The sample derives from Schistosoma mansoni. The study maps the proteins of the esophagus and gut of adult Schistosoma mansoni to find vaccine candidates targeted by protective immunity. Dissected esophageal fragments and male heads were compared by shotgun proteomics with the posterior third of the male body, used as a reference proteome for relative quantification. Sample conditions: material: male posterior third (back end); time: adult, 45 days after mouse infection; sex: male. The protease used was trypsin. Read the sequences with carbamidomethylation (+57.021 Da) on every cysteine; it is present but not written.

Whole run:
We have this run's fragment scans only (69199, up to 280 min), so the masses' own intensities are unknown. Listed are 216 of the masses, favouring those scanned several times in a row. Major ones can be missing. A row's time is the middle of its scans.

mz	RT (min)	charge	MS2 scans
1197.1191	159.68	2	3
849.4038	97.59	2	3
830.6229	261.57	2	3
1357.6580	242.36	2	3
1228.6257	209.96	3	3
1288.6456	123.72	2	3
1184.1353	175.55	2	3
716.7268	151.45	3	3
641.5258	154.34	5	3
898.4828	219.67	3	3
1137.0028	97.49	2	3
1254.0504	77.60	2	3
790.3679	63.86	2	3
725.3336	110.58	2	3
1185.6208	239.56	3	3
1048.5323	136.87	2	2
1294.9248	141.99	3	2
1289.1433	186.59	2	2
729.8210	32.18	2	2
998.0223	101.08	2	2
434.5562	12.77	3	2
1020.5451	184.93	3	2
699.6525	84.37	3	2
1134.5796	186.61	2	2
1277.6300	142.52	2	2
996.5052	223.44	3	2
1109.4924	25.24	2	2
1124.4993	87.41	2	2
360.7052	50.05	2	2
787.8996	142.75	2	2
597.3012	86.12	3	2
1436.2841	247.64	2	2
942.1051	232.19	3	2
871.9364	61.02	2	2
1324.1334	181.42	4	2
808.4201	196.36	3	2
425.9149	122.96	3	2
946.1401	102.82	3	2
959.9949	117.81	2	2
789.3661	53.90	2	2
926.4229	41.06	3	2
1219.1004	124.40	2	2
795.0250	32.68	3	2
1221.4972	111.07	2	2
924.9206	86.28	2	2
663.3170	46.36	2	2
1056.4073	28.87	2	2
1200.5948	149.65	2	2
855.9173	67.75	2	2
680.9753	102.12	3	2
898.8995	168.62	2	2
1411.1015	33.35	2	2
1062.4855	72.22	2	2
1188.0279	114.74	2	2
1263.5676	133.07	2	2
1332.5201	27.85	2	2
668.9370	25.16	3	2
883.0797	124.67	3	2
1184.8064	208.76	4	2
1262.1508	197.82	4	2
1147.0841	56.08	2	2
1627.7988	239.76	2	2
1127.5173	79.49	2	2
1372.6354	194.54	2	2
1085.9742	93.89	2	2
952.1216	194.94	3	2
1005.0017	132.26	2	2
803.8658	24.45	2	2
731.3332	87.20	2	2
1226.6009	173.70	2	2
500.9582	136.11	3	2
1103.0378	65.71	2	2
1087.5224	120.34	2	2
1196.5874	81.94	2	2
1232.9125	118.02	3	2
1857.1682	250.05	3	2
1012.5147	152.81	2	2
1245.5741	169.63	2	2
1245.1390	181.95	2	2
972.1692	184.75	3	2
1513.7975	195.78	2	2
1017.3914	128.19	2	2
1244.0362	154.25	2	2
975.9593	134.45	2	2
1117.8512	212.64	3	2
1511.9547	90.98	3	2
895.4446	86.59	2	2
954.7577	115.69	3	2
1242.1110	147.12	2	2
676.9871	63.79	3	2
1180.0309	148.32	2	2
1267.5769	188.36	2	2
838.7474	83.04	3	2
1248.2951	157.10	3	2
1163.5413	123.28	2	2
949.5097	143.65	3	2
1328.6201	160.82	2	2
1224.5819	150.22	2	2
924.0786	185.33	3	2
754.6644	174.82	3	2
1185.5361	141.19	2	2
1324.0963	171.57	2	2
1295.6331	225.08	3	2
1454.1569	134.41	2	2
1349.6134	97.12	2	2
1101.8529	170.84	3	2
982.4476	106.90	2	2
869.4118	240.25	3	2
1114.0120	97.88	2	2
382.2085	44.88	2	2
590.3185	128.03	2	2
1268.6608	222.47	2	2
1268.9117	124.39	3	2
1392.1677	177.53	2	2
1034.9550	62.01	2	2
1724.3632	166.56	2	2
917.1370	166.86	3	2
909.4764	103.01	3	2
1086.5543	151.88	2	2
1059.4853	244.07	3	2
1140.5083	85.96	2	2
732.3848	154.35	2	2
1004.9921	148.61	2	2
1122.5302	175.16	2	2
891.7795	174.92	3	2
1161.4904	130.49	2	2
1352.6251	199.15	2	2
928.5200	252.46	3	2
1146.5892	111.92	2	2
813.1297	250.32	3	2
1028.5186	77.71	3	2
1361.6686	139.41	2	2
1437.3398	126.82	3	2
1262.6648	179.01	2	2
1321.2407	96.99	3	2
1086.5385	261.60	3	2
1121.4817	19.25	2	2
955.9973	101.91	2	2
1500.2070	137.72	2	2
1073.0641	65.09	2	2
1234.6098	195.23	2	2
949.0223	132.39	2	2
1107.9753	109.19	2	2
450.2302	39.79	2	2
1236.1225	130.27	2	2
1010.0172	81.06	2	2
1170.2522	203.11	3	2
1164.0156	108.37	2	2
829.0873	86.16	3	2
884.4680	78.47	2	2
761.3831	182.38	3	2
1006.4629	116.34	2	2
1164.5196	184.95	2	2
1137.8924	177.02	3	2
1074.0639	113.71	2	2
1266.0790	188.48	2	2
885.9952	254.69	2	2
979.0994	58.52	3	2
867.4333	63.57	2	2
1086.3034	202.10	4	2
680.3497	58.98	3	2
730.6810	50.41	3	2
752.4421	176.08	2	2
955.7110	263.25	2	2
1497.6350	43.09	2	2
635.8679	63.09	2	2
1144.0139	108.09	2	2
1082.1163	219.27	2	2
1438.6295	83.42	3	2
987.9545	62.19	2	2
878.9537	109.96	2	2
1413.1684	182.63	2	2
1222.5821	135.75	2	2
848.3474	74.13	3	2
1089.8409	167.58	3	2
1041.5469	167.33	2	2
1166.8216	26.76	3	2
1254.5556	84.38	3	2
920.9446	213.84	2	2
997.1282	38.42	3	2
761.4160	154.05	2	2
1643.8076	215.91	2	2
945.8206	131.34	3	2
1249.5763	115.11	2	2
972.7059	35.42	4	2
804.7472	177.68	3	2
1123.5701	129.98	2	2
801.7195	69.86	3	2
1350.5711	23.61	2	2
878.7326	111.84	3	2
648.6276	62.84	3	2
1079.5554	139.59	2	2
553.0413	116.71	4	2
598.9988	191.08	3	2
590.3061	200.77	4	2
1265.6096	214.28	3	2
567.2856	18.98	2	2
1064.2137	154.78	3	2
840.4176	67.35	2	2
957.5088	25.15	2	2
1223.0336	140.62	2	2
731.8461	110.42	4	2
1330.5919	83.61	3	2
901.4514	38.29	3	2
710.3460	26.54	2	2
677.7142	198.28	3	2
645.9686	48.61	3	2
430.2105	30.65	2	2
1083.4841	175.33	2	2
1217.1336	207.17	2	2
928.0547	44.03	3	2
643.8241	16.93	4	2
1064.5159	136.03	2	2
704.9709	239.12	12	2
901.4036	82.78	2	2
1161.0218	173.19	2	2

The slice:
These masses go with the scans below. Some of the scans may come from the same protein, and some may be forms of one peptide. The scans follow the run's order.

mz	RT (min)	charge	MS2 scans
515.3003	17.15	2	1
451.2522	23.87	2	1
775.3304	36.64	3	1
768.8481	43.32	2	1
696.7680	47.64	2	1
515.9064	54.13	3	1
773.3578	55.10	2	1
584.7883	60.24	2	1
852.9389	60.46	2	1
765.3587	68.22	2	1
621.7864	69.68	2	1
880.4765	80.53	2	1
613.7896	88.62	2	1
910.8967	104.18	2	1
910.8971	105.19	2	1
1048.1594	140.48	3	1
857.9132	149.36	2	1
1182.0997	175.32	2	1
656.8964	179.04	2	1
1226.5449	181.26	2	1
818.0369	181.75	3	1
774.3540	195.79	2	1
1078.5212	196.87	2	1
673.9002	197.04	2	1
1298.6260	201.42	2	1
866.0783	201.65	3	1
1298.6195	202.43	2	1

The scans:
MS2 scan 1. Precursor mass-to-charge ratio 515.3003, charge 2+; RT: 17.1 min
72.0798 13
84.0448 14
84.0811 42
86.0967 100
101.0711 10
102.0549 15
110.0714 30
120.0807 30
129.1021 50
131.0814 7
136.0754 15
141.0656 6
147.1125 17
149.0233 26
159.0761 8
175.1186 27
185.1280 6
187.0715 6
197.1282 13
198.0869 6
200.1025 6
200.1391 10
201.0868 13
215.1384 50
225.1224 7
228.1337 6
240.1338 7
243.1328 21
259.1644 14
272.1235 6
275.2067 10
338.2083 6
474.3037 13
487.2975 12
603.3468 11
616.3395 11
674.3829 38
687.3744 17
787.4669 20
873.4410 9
Rank 1: ELIAEAQKK 0.99
Fragment ions:
147.1125 y1
275.2067 y2
474.3037 y4
603.3468 y5
674.3829 y6
787.4669 y7
243.1328 b2
129.1021 y1-18
225.1224 b2-18
338.2083 b3-18
102.0549 a1
215.1384 a2
185.1280 IA internal
200.1025 AQ internal
201.0868 AE internal
272.1235 AEA internal
84.0448 immonium E-18
84.0811 immonium K-17
86.0967 immonium L/I
101.0711 immonium Q

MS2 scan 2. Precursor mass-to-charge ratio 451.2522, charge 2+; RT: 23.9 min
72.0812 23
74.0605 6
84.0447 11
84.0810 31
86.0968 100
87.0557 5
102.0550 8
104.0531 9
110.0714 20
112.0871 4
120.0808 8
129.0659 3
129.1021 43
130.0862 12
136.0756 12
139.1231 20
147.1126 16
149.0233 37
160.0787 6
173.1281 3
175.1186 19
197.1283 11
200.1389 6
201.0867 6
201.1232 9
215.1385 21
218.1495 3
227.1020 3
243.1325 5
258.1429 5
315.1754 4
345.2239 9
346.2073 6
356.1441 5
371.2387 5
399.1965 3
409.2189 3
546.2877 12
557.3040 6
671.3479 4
Against scan 1, this peptide measures about 128.10 Da lighter. The peaks in common include scan 1's b2 and y1. Moved by the same mass: scan 1's y4 to 346.2073 (y3 here), y6 to 546.2877 (y5 here).
Rank 1: ELIAEAQK 0.95
Fragment ions:
147.1126 y1
346.2073 y3
546.2877 y5
243.1325 b2
129.1021 y1-18
130.0862 y1-17
258.1429 y2-17
102.0550 a1
215.1385 a2
84.0447 immonium E-18
84.0810 immonium K-17
86.0968 immonium L/I

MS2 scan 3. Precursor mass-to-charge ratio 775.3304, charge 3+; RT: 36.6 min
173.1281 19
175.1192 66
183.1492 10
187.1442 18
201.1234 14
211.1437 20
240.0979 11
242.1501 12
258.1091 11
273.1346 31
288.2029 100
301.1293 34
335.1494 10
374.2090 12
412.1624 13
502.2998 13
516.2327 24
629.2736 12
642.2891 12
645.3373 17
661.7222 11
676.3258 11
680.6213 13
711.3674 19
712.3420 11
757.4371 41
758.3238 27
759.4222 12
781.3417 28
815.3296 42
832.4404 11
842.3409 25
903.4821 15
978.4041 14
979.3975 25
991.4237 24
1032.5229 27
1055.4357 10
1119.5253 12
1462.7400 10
Rank 1: HYEQAADYYKGEESNSSAM[Oxidation]K 0.90
Fragment ions:
1055.4357 y10
301.1293 b2
629.2736 b5
815.3296 b7
978.4041 b8
676.3258 y7-64
1119.5253 y11-64
412.1624 b3-18
273.1346 a2

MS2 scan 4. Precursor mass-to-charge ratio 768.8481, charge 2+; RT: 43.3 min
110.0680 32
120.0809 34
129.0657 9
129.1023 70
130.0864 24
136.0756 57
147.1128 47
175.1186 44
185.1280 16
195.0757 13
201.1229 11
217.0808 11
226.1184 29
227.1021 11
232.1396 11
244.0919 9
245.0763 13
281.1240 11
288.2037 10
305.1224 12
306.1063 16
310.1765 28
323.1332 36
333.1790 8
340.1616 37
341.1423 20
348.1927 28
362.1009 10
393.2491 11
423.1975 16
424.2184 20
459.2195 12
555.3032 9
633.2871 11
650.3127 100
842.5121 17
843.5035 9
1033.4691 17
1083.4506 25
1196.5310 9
Rank 1: not identified

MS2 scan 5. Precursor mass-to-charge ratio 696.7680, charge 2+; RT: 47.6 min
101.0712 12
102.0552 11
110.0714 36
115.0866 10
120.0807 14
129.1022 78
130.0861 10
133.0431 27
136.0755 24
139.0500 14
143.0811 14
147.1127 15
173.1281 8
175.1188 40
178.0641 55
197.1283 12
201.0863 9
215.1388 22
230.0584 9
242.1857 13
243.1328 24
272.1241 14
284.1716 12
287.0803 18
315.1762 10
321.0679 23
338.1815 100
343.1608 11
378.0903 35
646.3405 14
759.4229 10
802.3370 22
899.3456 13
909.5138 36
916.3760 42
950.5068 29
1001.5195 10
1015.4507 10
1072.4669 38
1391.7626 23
Rank 1: CCGVNGYEDYR 0.99
Fragment ions:
175.1188 y1
338.1815 y2
802.3370 y6
916.3760 y7
1015.4507 y8
1072.4669 y9
321.0679 b2
378.0903 b3
899.3456 y7-17
133.0431 a1
102.0552 immonium E
136.0755 immonium Y

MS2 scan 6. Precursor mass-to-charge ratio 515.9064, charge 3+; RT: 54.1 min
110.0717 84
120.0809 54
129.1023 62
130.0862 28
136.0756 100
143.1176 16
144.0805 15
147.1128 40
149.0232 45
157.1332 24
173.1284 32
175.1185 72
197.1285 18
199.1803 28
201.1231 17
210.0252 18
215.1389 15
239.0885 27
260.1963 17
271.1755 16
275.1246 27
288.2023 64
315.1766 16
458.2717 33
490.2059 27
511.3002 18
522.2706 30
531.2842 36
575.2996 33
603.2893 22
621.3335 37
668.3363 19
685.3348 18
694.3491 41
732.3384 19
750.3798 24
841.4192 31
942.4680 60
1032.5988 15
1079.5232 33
Rank 1: M[Oxidation]REGIEEYSM[Oxidation]LR 0.99
Fragment ions:
175.1185 y1
288.2023 y2
522.2706 y4
685.3348 y5
490.2059 b4
603.2893 b5
732.3384 b6
271.1755 y2-17
458.2717 y4-64
621.3335 y5-64
750.3798 y6-64
668.3363 b6-64
575.2996 a5
136.0756 immonium Y

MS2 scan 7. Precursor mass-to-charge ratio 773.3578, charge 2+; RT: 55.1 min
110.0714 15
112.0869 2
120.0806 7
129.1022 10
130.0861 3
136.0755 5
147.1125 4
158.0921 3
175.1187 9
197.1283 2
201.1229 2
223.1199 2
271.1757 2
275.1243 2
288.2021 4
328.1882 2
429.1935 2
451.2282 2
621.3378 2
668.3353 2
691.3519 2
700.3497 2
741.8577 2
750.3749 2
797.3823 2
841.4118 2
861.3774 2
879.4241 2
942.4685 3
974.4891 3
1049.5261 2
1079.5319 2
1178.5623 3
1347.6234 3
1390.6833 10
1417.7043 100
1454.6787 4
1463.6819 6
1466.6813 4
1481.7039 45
Rank 1: M[Oxidation]REGIEEYSM[Oxidation]LR 0.90
Fragment ions:
175.1187 y1
288.2021 y2
861.3774 b7
158.0921 y1-17
271.1757 y2-17
621.3378 y5-64
750.3749 y6-64
879.4241 y7-64
1049.5261 y9-64
1178.5623 y10-64
668.3353 b6-64
797.3823 b7-64
112.0869 immonium R-17
136.0755 immonium Y

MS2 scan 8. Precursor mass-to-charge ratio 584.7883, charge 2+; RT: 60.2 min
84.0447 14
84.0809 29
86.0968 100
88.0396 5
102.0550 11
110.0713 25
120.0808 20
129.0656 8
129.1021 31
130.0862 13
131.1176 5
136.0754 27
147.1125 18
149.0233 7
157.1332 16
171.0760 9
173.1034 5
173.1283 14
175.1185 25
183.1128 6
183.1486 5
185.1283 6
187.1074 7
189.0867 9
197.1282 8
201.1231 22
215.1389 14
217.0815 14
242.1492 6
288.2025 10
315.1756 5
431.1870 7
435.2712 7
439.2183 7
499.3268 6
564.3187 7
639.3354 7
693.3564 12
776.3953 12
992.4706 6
Rank 1: TDEAISLYEK 0.85; alternatively LSQM[Oxidation]EEFIR 0.10
Fragment ions, taking the likeliest candidate:
147.1125 y1
439.2183 y3
639.3354 y5
217.0815 b2
129.1021 y1-18
130.0862 y1-17
189.0867 a2
84.0447 immonium E-18
84.0809 immonium K-17
86.0968 immonium L/I
88.0396 immonium D
102.0550 immonium E
136.0754 immonium Y

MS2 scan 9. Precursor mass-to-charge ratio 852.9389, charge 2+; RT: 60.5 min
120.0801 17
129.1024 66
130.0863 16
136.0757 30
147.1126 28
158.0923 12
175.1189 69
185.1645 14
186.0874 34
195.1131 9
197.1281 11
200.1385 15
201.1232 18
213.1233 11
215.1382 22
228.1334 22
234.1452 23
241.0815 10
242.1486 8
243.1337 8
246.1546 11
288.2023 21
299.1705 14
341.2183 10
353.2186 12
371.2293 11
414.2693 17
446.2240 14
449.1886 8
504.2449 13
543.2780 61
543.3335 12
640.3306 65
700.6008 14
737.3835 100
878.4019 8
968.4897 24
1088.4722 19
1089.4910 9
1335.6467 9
Rank 1: KIEPEEELPPPPDSK 0.99
Fragment ions:
147.1126 y1
234.1452 y2
446.2240 y4
543.2780 y5
640.3306 y6
737.3835 y7
371.2293 b3
968.4897 b8
129.1024 y1-18
130.0863 y1-17
353.2186 b3-18
504.2449 PPPPD internal

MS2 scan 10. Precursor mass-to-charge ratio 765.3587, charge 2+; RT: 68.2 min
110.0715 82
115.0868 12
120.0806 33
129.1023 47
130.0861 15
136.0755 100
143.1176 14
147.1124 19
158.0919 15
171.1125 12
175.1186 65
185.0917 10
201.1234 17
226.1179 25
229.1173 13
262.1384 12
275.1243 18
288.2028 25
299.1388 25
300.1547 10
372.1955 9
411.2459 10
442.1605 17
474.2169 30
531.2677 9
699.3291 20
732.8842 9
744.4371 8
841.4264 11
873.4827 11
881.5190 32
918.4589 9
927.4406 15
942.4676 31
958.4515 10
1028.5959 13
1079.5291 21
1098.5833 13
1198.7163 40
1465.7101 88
Rank 1: M[Oxidation]REGIEEYSMLR 0.70; alternatively MREGIEEYSM[Oxidation]LR 0.20
Fragment ions, taking the likeliest candidate:
175.1186 y1
288.2028 y2
927.4406 y7
158.0919 y1-17
1079.5291 y9-18
300.1547 EGI internal
136.0755 immonium Y

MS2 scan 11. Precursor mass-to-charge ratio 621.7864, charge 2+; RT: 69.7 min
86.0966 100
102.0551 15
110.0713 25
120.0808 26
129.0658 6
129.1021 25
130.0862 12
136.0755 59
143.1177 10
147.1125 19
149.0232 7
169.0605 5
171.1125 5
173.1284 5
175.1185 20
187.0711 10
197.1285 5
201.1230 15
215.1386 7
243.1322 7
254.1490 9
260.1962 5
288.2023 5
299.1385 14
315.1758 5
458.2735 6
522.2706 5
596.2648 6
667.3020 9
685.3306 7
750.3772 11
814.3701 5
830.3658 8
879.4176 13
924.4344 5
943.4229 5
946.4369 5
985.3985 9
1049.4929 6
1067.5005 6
Against scan 6, the neutral mass is about 303.14 Da lighter. Shared peaks include scan 6's y1, y2, y4 and y5. Moved by the same mass: scan 6's b4 to 187.0711 (b2 here).
Rank 1: EGIEEYSM[Oxidation]LR 0.99
Fragment ions:
175.1185 y1
288.2023 y2
522.2706 y4
685.3306 y5
814.3701 y6
943.4229 y7
187.0711 b2
458.2735 y4-64
750.3772 y6-64
879.4176 y7-64
169.0605 b2-18
102.0551 a1
143.1177 GI-28 internal
171.1125 GI internal
215.1386 IE-28 internal
243.1322 IE internal
86.0966 immonium L/I
136.0755 immonium Y

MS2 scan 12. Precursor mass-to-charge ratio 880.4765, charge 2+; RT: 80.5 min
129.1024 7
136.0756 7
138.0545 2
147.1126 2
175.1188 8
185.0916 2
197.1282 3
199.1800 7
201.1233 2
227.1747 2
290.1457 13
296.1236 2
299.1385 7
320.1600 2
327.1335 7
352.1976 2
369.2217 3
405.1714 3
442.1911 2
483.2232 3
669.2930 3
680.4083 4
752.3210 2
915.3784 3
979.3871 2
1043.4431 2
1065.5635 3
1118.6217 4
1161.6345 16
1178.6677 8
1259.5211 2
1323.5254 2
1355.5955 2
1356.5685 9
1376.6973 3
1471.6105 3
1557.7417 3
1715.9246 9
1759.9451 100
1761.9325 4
Rank 1: YYVGVPTGSRPITPPR 0.90
Fragment ions:
175.1188 y1
369.2217 y3
680.4083 y6
1178.6677 y11
327.1335 b2
483.2232 b4
352.1976 y3-17
1161.6345 y11-17
299.1385 a2
1759.9451 parent
320.1600 YVG internal
136.0756 immonium Y

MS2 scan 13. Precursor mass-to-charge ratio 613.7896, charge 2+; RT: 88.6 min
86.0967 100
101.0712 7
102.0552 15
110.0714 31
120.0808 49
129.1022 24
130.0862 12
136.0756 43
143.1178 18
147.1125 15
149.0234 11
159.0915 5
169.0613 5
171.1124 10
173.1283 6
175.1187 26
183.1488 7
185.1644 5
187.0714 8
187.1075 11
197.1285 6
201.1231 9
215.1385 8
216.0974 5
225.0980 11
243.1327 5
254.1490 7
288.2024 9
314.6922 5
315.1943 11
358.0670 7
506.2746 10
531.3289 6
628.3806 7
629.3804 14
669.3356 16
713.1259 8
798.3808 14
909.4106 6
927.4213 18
Against scan 11, this peptide measures about 15.99 Da lighter. Recurring here: that scan's b2, y1 and y2. Moved by the same mass: that scan's y4 to 506.2746, y5 to 669.3356, y6 to 798.3808, y7 to 927.4213.
Rank 1: EGIEEYSMLR 0.99
Fragment ions:
175.1187 y1
288.2024 y2
506.2746 y4
669.3356 y5
798.3808 y6
927.4213 y7
187.0714 b2
909.4106 y7-18
169.0613 b2-18
102.0552 a1
143.1178 GI-28 internal
171.1124 GI internal
215.1385 IE-28 internal
243.1327 IE internal
86.0967 immonium L/I
136.0756 immonium Y

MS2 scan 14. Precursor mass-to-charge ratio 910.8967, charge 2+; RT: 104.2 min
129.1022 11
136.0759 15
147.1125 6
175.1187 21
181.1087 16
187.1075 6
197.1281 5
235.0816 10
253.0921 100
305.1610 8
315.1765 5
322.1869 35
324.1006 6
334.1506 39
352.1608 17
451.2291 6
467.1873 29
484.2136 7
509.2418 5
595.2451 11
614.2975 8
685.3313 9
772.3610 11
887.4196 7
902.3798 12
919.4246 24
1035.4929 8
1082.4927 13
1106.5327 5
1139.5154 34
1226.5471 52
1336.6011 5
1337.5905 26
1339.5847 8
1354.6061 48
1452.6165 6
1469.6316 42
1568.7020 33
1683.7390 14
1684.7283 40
Rank 1: HDVDQSGYFSAYEFR 0.99
Fragment ions:
175.1187 y1
322.1869 y2
451.2291 y3
614.2975 y4
685.3313 y5
772.3610 y6
919.4246 y7
1082.4927 y8
1139.5154 y9
1226.5471 y10
1354.6061 y11
1469.6316 y12
1568.7020 y13
1683.7390 y14
253.0921 b2
352.1608 b3
467.1873 b4
595.2451 b5
305.1610 y2-17
1336.6011 y11-18
1452.6165 y12-17
235.0816 b2-18
334.1506 b3-18
136.0759 immonium Y

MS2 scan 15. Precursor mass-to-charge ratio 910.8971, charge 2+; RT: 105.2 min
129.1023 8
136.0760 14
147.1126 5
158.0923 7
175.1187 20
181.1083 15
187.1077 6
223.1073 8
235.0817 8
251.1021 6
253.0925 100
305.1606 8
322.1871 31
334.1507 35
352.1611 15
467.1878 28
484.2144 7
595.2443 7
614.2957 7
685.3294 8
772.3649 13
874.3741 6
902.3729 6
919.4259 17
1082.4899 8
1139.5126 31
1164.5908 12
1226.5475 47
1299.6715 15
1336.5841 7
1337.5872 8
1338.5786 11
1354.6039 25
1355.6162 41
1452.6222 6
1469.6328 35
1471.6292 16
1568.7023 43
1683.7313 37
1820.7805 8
Same precursor as scan 14. The peaks in common include that scan's y7, y8, y9, y10, y11, y12, y13 and y14.
Rank 1: HDVDQSGYFSAYEFR 0.99
Fragment ions:
175.1187 y1
322.1871 y2
614.2957 y4
685.3294 y5
772.3649 y6
919.4259 y7
1082.4899 y8
1139.5126 y9
1226.5475 y10
1354.6039 y11
1469.6328 y12
1568.7023 y13
1683.7313 y14
253.0925 b2
352.1611 b3
467.1878 b4
595.2443 b5
158.0923 y1-17
305.1606 y2-17
1336.5841 y11-18
1337.5872 y11-17
235.0817 b2-18
334.1507 b3-18
1820.7805 parent
136.0760 immonium Y

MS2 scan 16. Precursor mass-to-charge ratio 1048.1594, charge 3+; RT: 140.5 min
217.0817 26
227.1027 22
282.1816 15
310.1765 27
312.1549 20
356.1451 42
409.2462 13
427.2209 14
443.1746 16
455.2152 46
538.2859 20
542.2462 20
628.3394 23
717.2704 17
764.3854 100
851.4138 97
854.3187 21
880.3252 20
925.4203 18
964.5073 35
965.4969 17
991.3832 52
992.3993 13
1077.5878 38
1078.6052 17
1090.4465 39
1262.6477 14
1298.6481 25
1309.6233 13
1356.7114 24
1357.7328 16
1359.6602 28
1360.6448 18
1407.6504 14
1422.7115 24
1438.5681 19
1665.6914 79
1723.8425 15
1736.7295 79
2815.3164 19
Rank 1: ESIPIACCDHHVSTCLNALLSPEEVYK 0.90
Fragment ions:
310.1765 y2
409.2462 y3
538.2859 y4
764.3854 y6
851.4138 y7
964.5073 y8
1077.5878 y9
1262.6477 y11
1723.8425 y15
217.0817 b2
427.2209 b4
1357.7328 y12-18
312.1549 b3-18
2815.3164 b25-18
282.1816 PIA internal
356.1451 PEE internal
443.1746 SPEE internal
455.2152 PEEV internal
717.2704 PIACCD internal

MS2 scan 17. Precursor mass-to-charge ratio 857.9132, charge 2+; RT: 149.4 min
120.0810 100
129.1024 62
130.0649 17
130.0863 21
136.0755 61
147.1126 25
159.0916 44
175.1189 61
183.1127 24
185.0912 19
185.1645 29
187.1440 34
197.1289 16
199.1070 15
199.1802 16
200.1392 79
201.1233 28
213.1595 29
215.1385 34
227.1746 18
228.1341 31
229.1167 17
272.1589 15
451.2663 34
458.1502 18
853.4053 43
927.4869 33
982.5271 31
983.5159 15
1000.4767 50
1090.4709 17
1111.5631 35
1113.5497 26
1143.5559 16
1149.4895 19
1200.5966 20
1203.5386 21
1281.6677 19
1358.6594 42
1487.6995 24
Rank 1: NIEGTSLFSAEDYLR 0.99
Fragment ions:
175.1189 y1
451.2663 y3
853.4053 y7
1000.4767 y8
1113.5497 y9
1200.5966 y10
1358.6594 y12
1487.6995 y13
228.1341 b2
200.1392 a2
183.1127 SL-18 internal
201.1233 SL internal
120.0810 immonium F
136.0755 immonium Y

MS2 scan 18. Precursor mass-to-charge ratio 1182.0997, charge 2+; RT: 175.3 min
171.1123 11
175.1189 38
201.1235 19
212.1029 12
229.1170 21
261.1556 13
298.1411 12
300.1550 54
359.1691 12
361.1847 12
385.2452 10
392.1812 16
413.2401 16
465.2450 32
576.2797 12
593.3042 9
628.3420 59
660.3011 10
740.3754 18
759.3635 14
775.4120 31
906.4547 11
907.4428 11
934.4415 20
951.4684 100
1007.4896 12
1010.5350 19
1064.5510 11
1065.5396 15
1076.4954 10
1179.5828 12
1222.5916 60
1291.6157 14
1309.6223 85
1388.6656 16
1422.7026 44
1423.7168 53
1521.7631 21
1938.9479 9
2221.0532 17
Rank 1: LGELLN[Deamidated]NSTLQDIPNFQGFNK 0.45; alternatively LGELLNN[Deamidated]STLQDIPNFQGFNK 0.30; alternatively LGELLNNSTLQDIPNFQGFNK with an M+1 precursor 0.25
Fragment ions, taking the likeliest candidate:
261.1556 y2
465.2450 y4
593.3042 y5
740.3754 y6
951.4684 y8
1064.5510 y9
1179.5828 y10
1521.7631 y13
171.1123 b2
300.1550 b3
413.2401 b4
576.2797 y5-17
934.4415 y8-17
1938.9479 b18-17
385.2452 a4
359.1691 PNF internal

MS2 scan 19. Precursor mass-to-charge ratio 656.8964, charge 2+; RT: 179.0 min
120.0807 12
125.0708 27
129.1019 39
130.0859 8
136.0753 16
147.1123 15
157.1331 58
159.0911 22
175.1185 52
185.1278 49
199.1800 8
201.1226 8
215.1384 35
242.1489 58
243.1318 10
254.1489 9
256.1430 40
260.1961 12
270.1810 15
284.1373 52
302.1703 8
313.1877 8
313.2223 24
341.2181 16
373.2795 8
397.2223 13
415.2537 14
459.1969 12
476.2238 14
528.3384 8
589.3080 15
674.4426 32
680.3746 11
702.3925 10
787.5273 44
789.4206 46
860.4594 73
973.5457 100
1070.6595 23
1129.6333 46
Rank 1: LEPWITSLLLK 0.99
Fragment ions:
147.1123 y1
260.1961 y2
373.2795 y3
674.4426 y6
787.5273 y7
1070.6595 y9
243.1318 b2
129.1019 y1-18
130.0859 y1-17
215.1384 a2
159.0911 immonium W
Probably mixed in: ALGVLASLIWDR [z=2] - y1 175.1185, b2 185.1278, b3 242.1489, b4 341.2181, y3 476.2238, y4 589.3080, y5 702.3925, y6 789.4206, y7 860.4594, y8 973.5457, y10 1129.6333

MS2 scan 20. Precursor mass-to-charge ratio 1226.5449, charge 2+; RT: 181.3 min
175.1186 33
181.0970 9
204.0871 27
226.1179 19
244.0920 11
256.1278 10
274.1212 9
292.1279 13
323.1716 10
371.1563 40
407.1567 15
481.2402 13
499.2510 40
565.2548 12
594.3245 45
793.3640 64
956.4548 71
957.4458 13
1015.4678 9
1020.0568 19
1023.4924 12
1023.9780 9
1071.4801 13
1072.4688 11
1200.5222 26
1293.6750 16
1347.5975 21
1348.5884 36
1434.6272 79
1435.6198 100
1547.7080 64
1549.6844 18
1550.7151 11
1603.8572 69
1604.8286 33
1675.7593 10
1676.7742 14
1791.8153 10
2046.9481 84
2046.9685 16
Rank 1: YQDPGTDKISFEDFMLCMVR 0.90
Fragment ions:
175.1186 y1
565.2548 y4
956.4548 y7
1071.4801 y8
1200.5222 y9
1347.5975 y10
1434.6272 y11
1547.7080 y12
1023.4924 y17(2+)
292.1279 b2
407.1567 b3
1072.4688 y18-17(2+)
274.1212 b2-18
256.1278 PGT internal
371.1563 DPGT internal
499.2510 PGTDK internal
1435.6198 y11 isotope

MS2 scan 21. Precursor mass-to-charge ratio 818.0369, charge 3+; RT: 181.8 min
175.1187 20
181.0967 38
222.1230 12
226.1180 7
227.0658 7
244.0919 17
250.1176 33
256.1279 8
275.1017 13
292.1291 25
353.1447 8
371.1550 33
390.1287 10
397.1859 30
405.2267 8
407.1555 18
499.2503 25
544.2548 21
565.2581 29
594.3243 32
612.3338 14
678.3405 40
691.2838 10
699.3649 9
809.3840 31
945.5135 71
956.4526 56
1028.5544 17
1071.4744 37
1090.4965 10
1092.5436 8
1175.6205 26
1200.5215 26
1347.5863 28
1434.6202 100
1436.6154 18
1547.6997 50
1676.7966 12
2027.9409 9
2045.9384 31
Same neutral mass as scan 20, in a different charge state and at about the same time. The peaks in common include that scan's y1, y4, y7, y8, y9, y10, y11 and y12.
Rank 1: YQDPGTDKISFEDFMLCMVR 0.99
Fragment ions:
175.1187 y1
405.2267 y3
565.2581 y4
678.3405 y5
809.3840 y6
956.4526 y7
1071.4744 y8
1200.5215 y9
1347.5863 y10
1434.6202 y11
1547.6997 y12
2045.9384 y17
292.1291 b2
407.1555 b3
2027.9409 y17-18
275.1017 b2-17
390.1287 b3-17
544.2548 b10-18(2+)
244.0919 QD internal
256.1279 PGT internal
371.1550 DPGT internal
499.2503 PGTDK internal
612.3338 PGTDKI internal

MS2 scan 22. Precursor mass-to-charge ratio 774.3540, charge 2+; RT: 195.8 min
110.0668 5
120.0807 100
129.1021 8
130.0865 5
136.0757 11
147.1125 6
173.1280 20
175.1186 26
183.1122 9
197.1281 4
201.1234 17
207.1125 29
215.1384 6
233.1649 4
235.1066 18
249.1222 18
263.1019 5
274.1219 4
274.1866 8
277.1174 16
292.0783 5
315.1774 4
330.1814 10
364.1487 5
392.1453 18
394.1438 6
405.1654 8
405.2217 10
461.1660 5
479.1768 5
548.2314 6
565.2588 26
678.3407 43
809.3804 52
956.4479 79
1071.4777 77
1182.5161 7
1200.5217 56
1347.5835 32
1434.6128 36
Compared with scan 20, the neutral mass is about 904.38 Da lighter. Shared peaks include that scan's y1, y4, y7, y8, y9, y10 and y11.
Rank 1: ISFEDFMLCMVR 0.99
Fragment ions:
175.1186 y1
274.1866 y2
405.2217 y3
565.2588 y4
678.3407 y5
809.3804 y6
956.4479 y7
1071.4777 y8
1200.5217 y9
1347.5835 y10
1434.6128 y11
201.1234 b2
548.2314 y4-17
1182.5161 y9-18
183.1122 b2-18
330.1814 b3-18
173.1280 a2
207.1125 SF-28 internal
235.1066 SF internal
249.1222 FE-28 internal
263.1019 DF internal
274.1219 LC internal
277.1174 FE internal
292.0783 CM internal
364.1487 SFE internal
392.1453 FED internal
394.1438 DFM internal
479.1768 SFED internal
120.0807 immonium F

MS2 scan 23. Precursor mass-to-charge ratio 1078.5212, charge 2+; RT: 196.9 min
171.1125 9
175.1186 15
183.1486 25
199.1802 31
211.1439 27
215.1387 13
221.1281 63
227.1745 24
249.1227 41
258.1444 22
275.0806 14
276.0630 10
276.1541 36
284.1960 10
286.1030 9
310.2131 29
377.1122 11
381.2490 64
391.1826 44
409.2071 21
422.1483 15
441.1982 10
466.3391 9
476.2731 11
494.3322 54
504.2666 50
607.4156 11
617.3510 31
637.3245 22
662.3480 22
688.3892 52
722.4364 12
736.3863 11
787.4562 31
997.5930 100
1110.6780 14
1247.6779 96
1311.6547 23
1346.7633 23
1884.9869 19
Rank 1: TFTDCFNCLPIVAIIDEK 0.99
Fragment ions:
276.1541 y2
391.1826 y3
504.2666 y4
617.3510 y5
688.3892 y6
787.4562 y7
997.5930 y9
1110.6780 y10
249.1227 b2
258.1444 y2-18
221.1281 a2
171.1125 VA internal
183.1486 LP-28 internal
199.1802 II-28 internal
211.1439 LP internal
227.1745 II internal
275.0806 NC internal
276.0630 DC internal
284.1960 IVA internal
310.2131 PIV internal
377.1122 TDC internal
381.2490 PIVA internal
422.1483 CFN internal
494.3322 PIVAI internal
607.4156 PIVAII internal

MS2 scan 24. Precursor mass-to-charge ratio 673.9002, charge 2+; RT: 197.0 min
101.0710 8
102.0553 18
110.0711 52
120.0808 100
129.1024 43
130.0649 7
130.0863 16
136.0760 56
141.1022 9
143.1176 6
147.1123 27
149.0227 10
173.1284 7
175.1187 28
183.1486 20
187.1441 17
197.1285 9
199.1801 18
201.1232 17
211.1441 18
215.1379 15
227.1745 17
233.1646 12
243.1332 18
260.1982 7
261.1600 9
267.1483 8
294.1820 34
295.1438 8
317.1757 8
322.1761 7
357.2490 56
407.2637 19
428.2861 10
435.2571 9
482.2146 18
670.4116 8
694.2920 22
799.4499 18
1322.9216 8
Rank 1: [Gln->pyro-Glu]-QPILLELEAPLK 0.99
Fragment ions:
147.1123 y1
260.1982 y2
357.2490 y3
428.2861 y4
670.4116 y6
799.4499 y7
322.1761 b3
435.2571 b4
129.1024 y1-18
130.0863 y1-17
294.1820 a3
407.2637 a4
101.0710 immonium Q
102.0553 immonium E

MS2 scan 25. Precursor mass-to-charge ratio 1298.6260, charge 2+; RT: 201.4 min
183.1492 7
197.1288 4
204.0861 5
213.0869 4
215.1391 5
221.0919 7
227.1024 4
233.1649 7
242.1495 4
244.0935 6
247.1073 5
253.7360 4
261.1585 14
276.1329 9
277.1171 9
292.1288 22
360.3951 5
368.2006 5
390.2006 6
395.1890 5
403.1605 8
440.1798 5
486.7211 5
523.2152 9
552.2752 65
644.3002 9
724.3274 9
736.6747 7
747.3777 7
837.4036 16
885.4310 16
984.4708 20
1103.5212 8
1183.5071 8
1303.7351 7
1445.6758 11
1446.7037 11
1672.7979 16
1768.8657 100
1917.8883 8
Rank 1: LFEYGAFPPEANYLFLGDYVDR 0.90
Fragment ions:
552.2752 y4
724.3274 y6
837.4036 y7
984.4708 y8
1768.8657 y15
261.1585 b2
390.2006 b3
233.1649 a2
221.0919 YG internal
227.1024 PE internal
276.1329 GAF internal
277.1171 FE internal
292.1288 YGA internal
395.1890 PPEA internal
440.1798 FEY internal

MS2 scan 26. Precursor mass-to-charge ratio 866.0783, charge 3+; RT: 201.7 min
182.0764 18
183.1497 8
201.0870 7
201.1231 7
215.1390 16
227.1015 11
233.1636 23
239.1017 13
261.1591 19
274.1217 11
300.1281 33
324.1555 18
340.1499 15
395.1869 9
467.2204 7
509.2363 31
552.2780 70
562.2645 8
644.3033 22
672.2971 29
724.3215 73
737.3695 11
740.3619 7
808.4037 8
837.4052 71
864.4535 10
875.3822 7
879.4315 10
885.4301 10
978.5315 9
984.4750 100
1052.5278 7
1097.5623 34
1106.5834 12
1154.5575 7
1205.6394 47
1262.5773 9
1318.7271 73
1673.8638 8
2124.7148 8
The same neutral mass as scan 25, in a different charge state and at about the same time. Recurring here: that scan's b2, y4, y6, y7 and y8.
Rank 1: LFEYGAFPPEANYLFLGDYVDR 0.90
Fragment ions:
552.2780 y4
724.3215 y6
837.4052 y7
984.4750 y8
1097.5623 y9
261.1591 b2
233.1636 a2
201.0870 EA internal
227.1015 PE internal
324.1555 PPE internal
509.2363 PPEAN internal
672.2971 PPEANY internal

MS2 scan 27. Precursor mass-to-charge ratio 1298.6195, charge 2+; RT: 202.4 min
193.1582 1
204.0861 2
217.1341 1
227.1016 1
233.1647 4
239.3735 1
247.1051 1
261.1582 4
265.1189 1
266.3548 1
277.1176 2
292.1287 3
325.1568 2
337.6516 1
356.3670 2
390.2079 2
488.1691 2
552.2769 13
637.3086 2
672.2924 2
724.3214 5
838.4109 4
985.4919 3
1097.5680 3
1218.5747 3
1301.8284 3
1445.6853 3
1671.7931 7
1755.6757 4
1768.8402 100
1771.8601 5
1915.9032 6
The same neutral mass as scan 26, at another charge. The peaks in common include that scan's b2, y4, y6 and y9.
Rank 1: LFEYGAFPPEANYLFLGDYVDR 0.90
Fragment ions:
552.2769 y4
724.3214 y6
1097.5680 y9
1445.6853 y12
1671.7931 y14
1768.8402 y15
1915.9032 y16
261.1582 b2
390.2079 b3
233.1647 a2
227.1016 PE internal
277.1176 FE internal
292.1287 YGA internal
672.2924 PPEANY internal

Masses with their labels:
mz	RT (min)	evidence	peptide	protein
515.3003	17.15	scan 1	ELIAEAQKK	Putative soluble NSF attachment protein (SNAP) (A0A3Q0KGK8)
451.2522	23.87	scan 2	ELIAEAQK	Putative soluble NSF attachment protein (SNAP) (A0A3Q0KGK8)
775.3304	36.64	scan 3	HYEQAADYYKGEESNSSAM[Oxidation]K	Putative soluble NSF attachment protein (SNAP) (A0A3Q0KGK8)
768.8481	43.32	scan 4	no label	-
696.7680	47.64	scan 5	CCGVNGYEDYR	Tetraspanin (Q86D97)
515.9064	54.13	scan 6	M[Oxidation]REGIEEYSM[Oxidation]LR	Tetraspanin (Q86D97)
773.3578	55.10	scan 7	M[Oxidation]REGIEEYSM[Oxidation]LR	Tetraspanin (Q86D97)
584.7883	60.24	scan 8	TDEAISLYEK	Putative soluble NSF attachment protein (SNAP) (A0A3Q0KGK8)
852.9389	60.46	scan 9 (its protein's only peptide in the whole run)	KIEPEEELPPPPDSK	Phosducin-like protein 3 (Viral iap-associated factor 1) (Viaf-1) (G4VKL5) (rests on one peptide)
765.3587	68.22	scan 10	M[Oxidation]REGIEEYSMLR (site uncertain)	Tetraspanin (Q86D97)
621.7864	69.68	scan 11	EGIEEYSM[Oxidation]LR	Tetraspanin (Q86D97)
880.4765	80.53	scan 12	YYVGVPTGSRPITPPR	Serine/threonine-protein phosphatase (Q3ZFF5)
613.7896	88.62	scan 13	EGIEEYSMLR	Tetraspanin (Q86D97)
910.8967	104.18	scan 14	HDVDQSGYFSAYEFR	Calpain (P27730)
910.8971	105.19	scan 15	HDVDQSGYFSAYEFR	Calpain (P27730)
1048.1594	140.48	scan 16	ESIPIACCDHHVSTCLNALLSPEEVYK	Tetraspanin (Q86D97)
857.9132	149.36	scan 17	NIEGTSLFSAEDYLR	Calpain (P27730)
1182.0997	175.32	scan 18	LGELLN[Deamidated]NSTLQDIPNFQGFNK (modification uncertain)	Calpain (P27730)
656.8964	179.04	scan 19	LEPWITSLLLK	Putative soluble NSF attachment protein (SNAP) (A0A3Q0KGK8)
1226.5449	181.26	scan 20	YQDPGTDKISFEDFMLCMVR	Calpain (P27730)
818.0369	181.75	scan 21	YQDPGTDKISFEDFMLCMVR	Calpain (P27730)
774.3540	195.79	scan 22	ISFEDFMLCMVR	Calpain (P27730)
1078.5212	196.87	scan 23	TFTDCFNCLPIVAIIDEK	Serine/threonine-protein phosphatase (Q3ZFF5)
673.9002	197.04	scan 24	[Gln->pyro-Glu]-QPILLELEAPLK	Serine/threonine-protein phosphatase (Q3ZFF5)
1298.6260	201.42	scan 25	LFEYGAFPPEANYLFLGDYVDR	Serine/threonine-protein phosphatase (Q3ZFF5)
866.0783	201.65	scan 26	LFEYGAFPPEANYLFLGDYVDR	Serine/threonine-protein phosphatase (Q3ZFF5)
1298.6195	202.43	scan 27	LFEYGAFPPEANYLFLGDYVDR	Serine/threonine-protein phosphatase (Q3ZFF5)

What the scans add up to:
- Scans 1, 2, 3, 8 and 19: 5 peptides of Putative soluble NSF attachment protein (SNAP) (A0A3Q0KGK8). These scans cover residues 10-18, 33-42, 139-158 and 271-281 of its 293 residues.
- Scans 5, 6, 7, 10, 11, 13 and 16: 4 peptides of Tetraspanin (Q86D97). These scans cover residues 121-132 and 151-188 of its 247 residues.
- Scans 12, 23, 24, 25, 26 and 27: 4 peptides of Serine/threonine-protein phosphatase (Q3ZFF5). These scans cover residues 49-60, 75-96, 151-168 and 304-319 of its 327 residues.
- Scans 14, 15, 17, 18, 20, 21 and 22: 5 peptides of Calpain (P27730). These scans cover residues 610-630, 670-684, 706-725 and 739-753 of its 758 residues.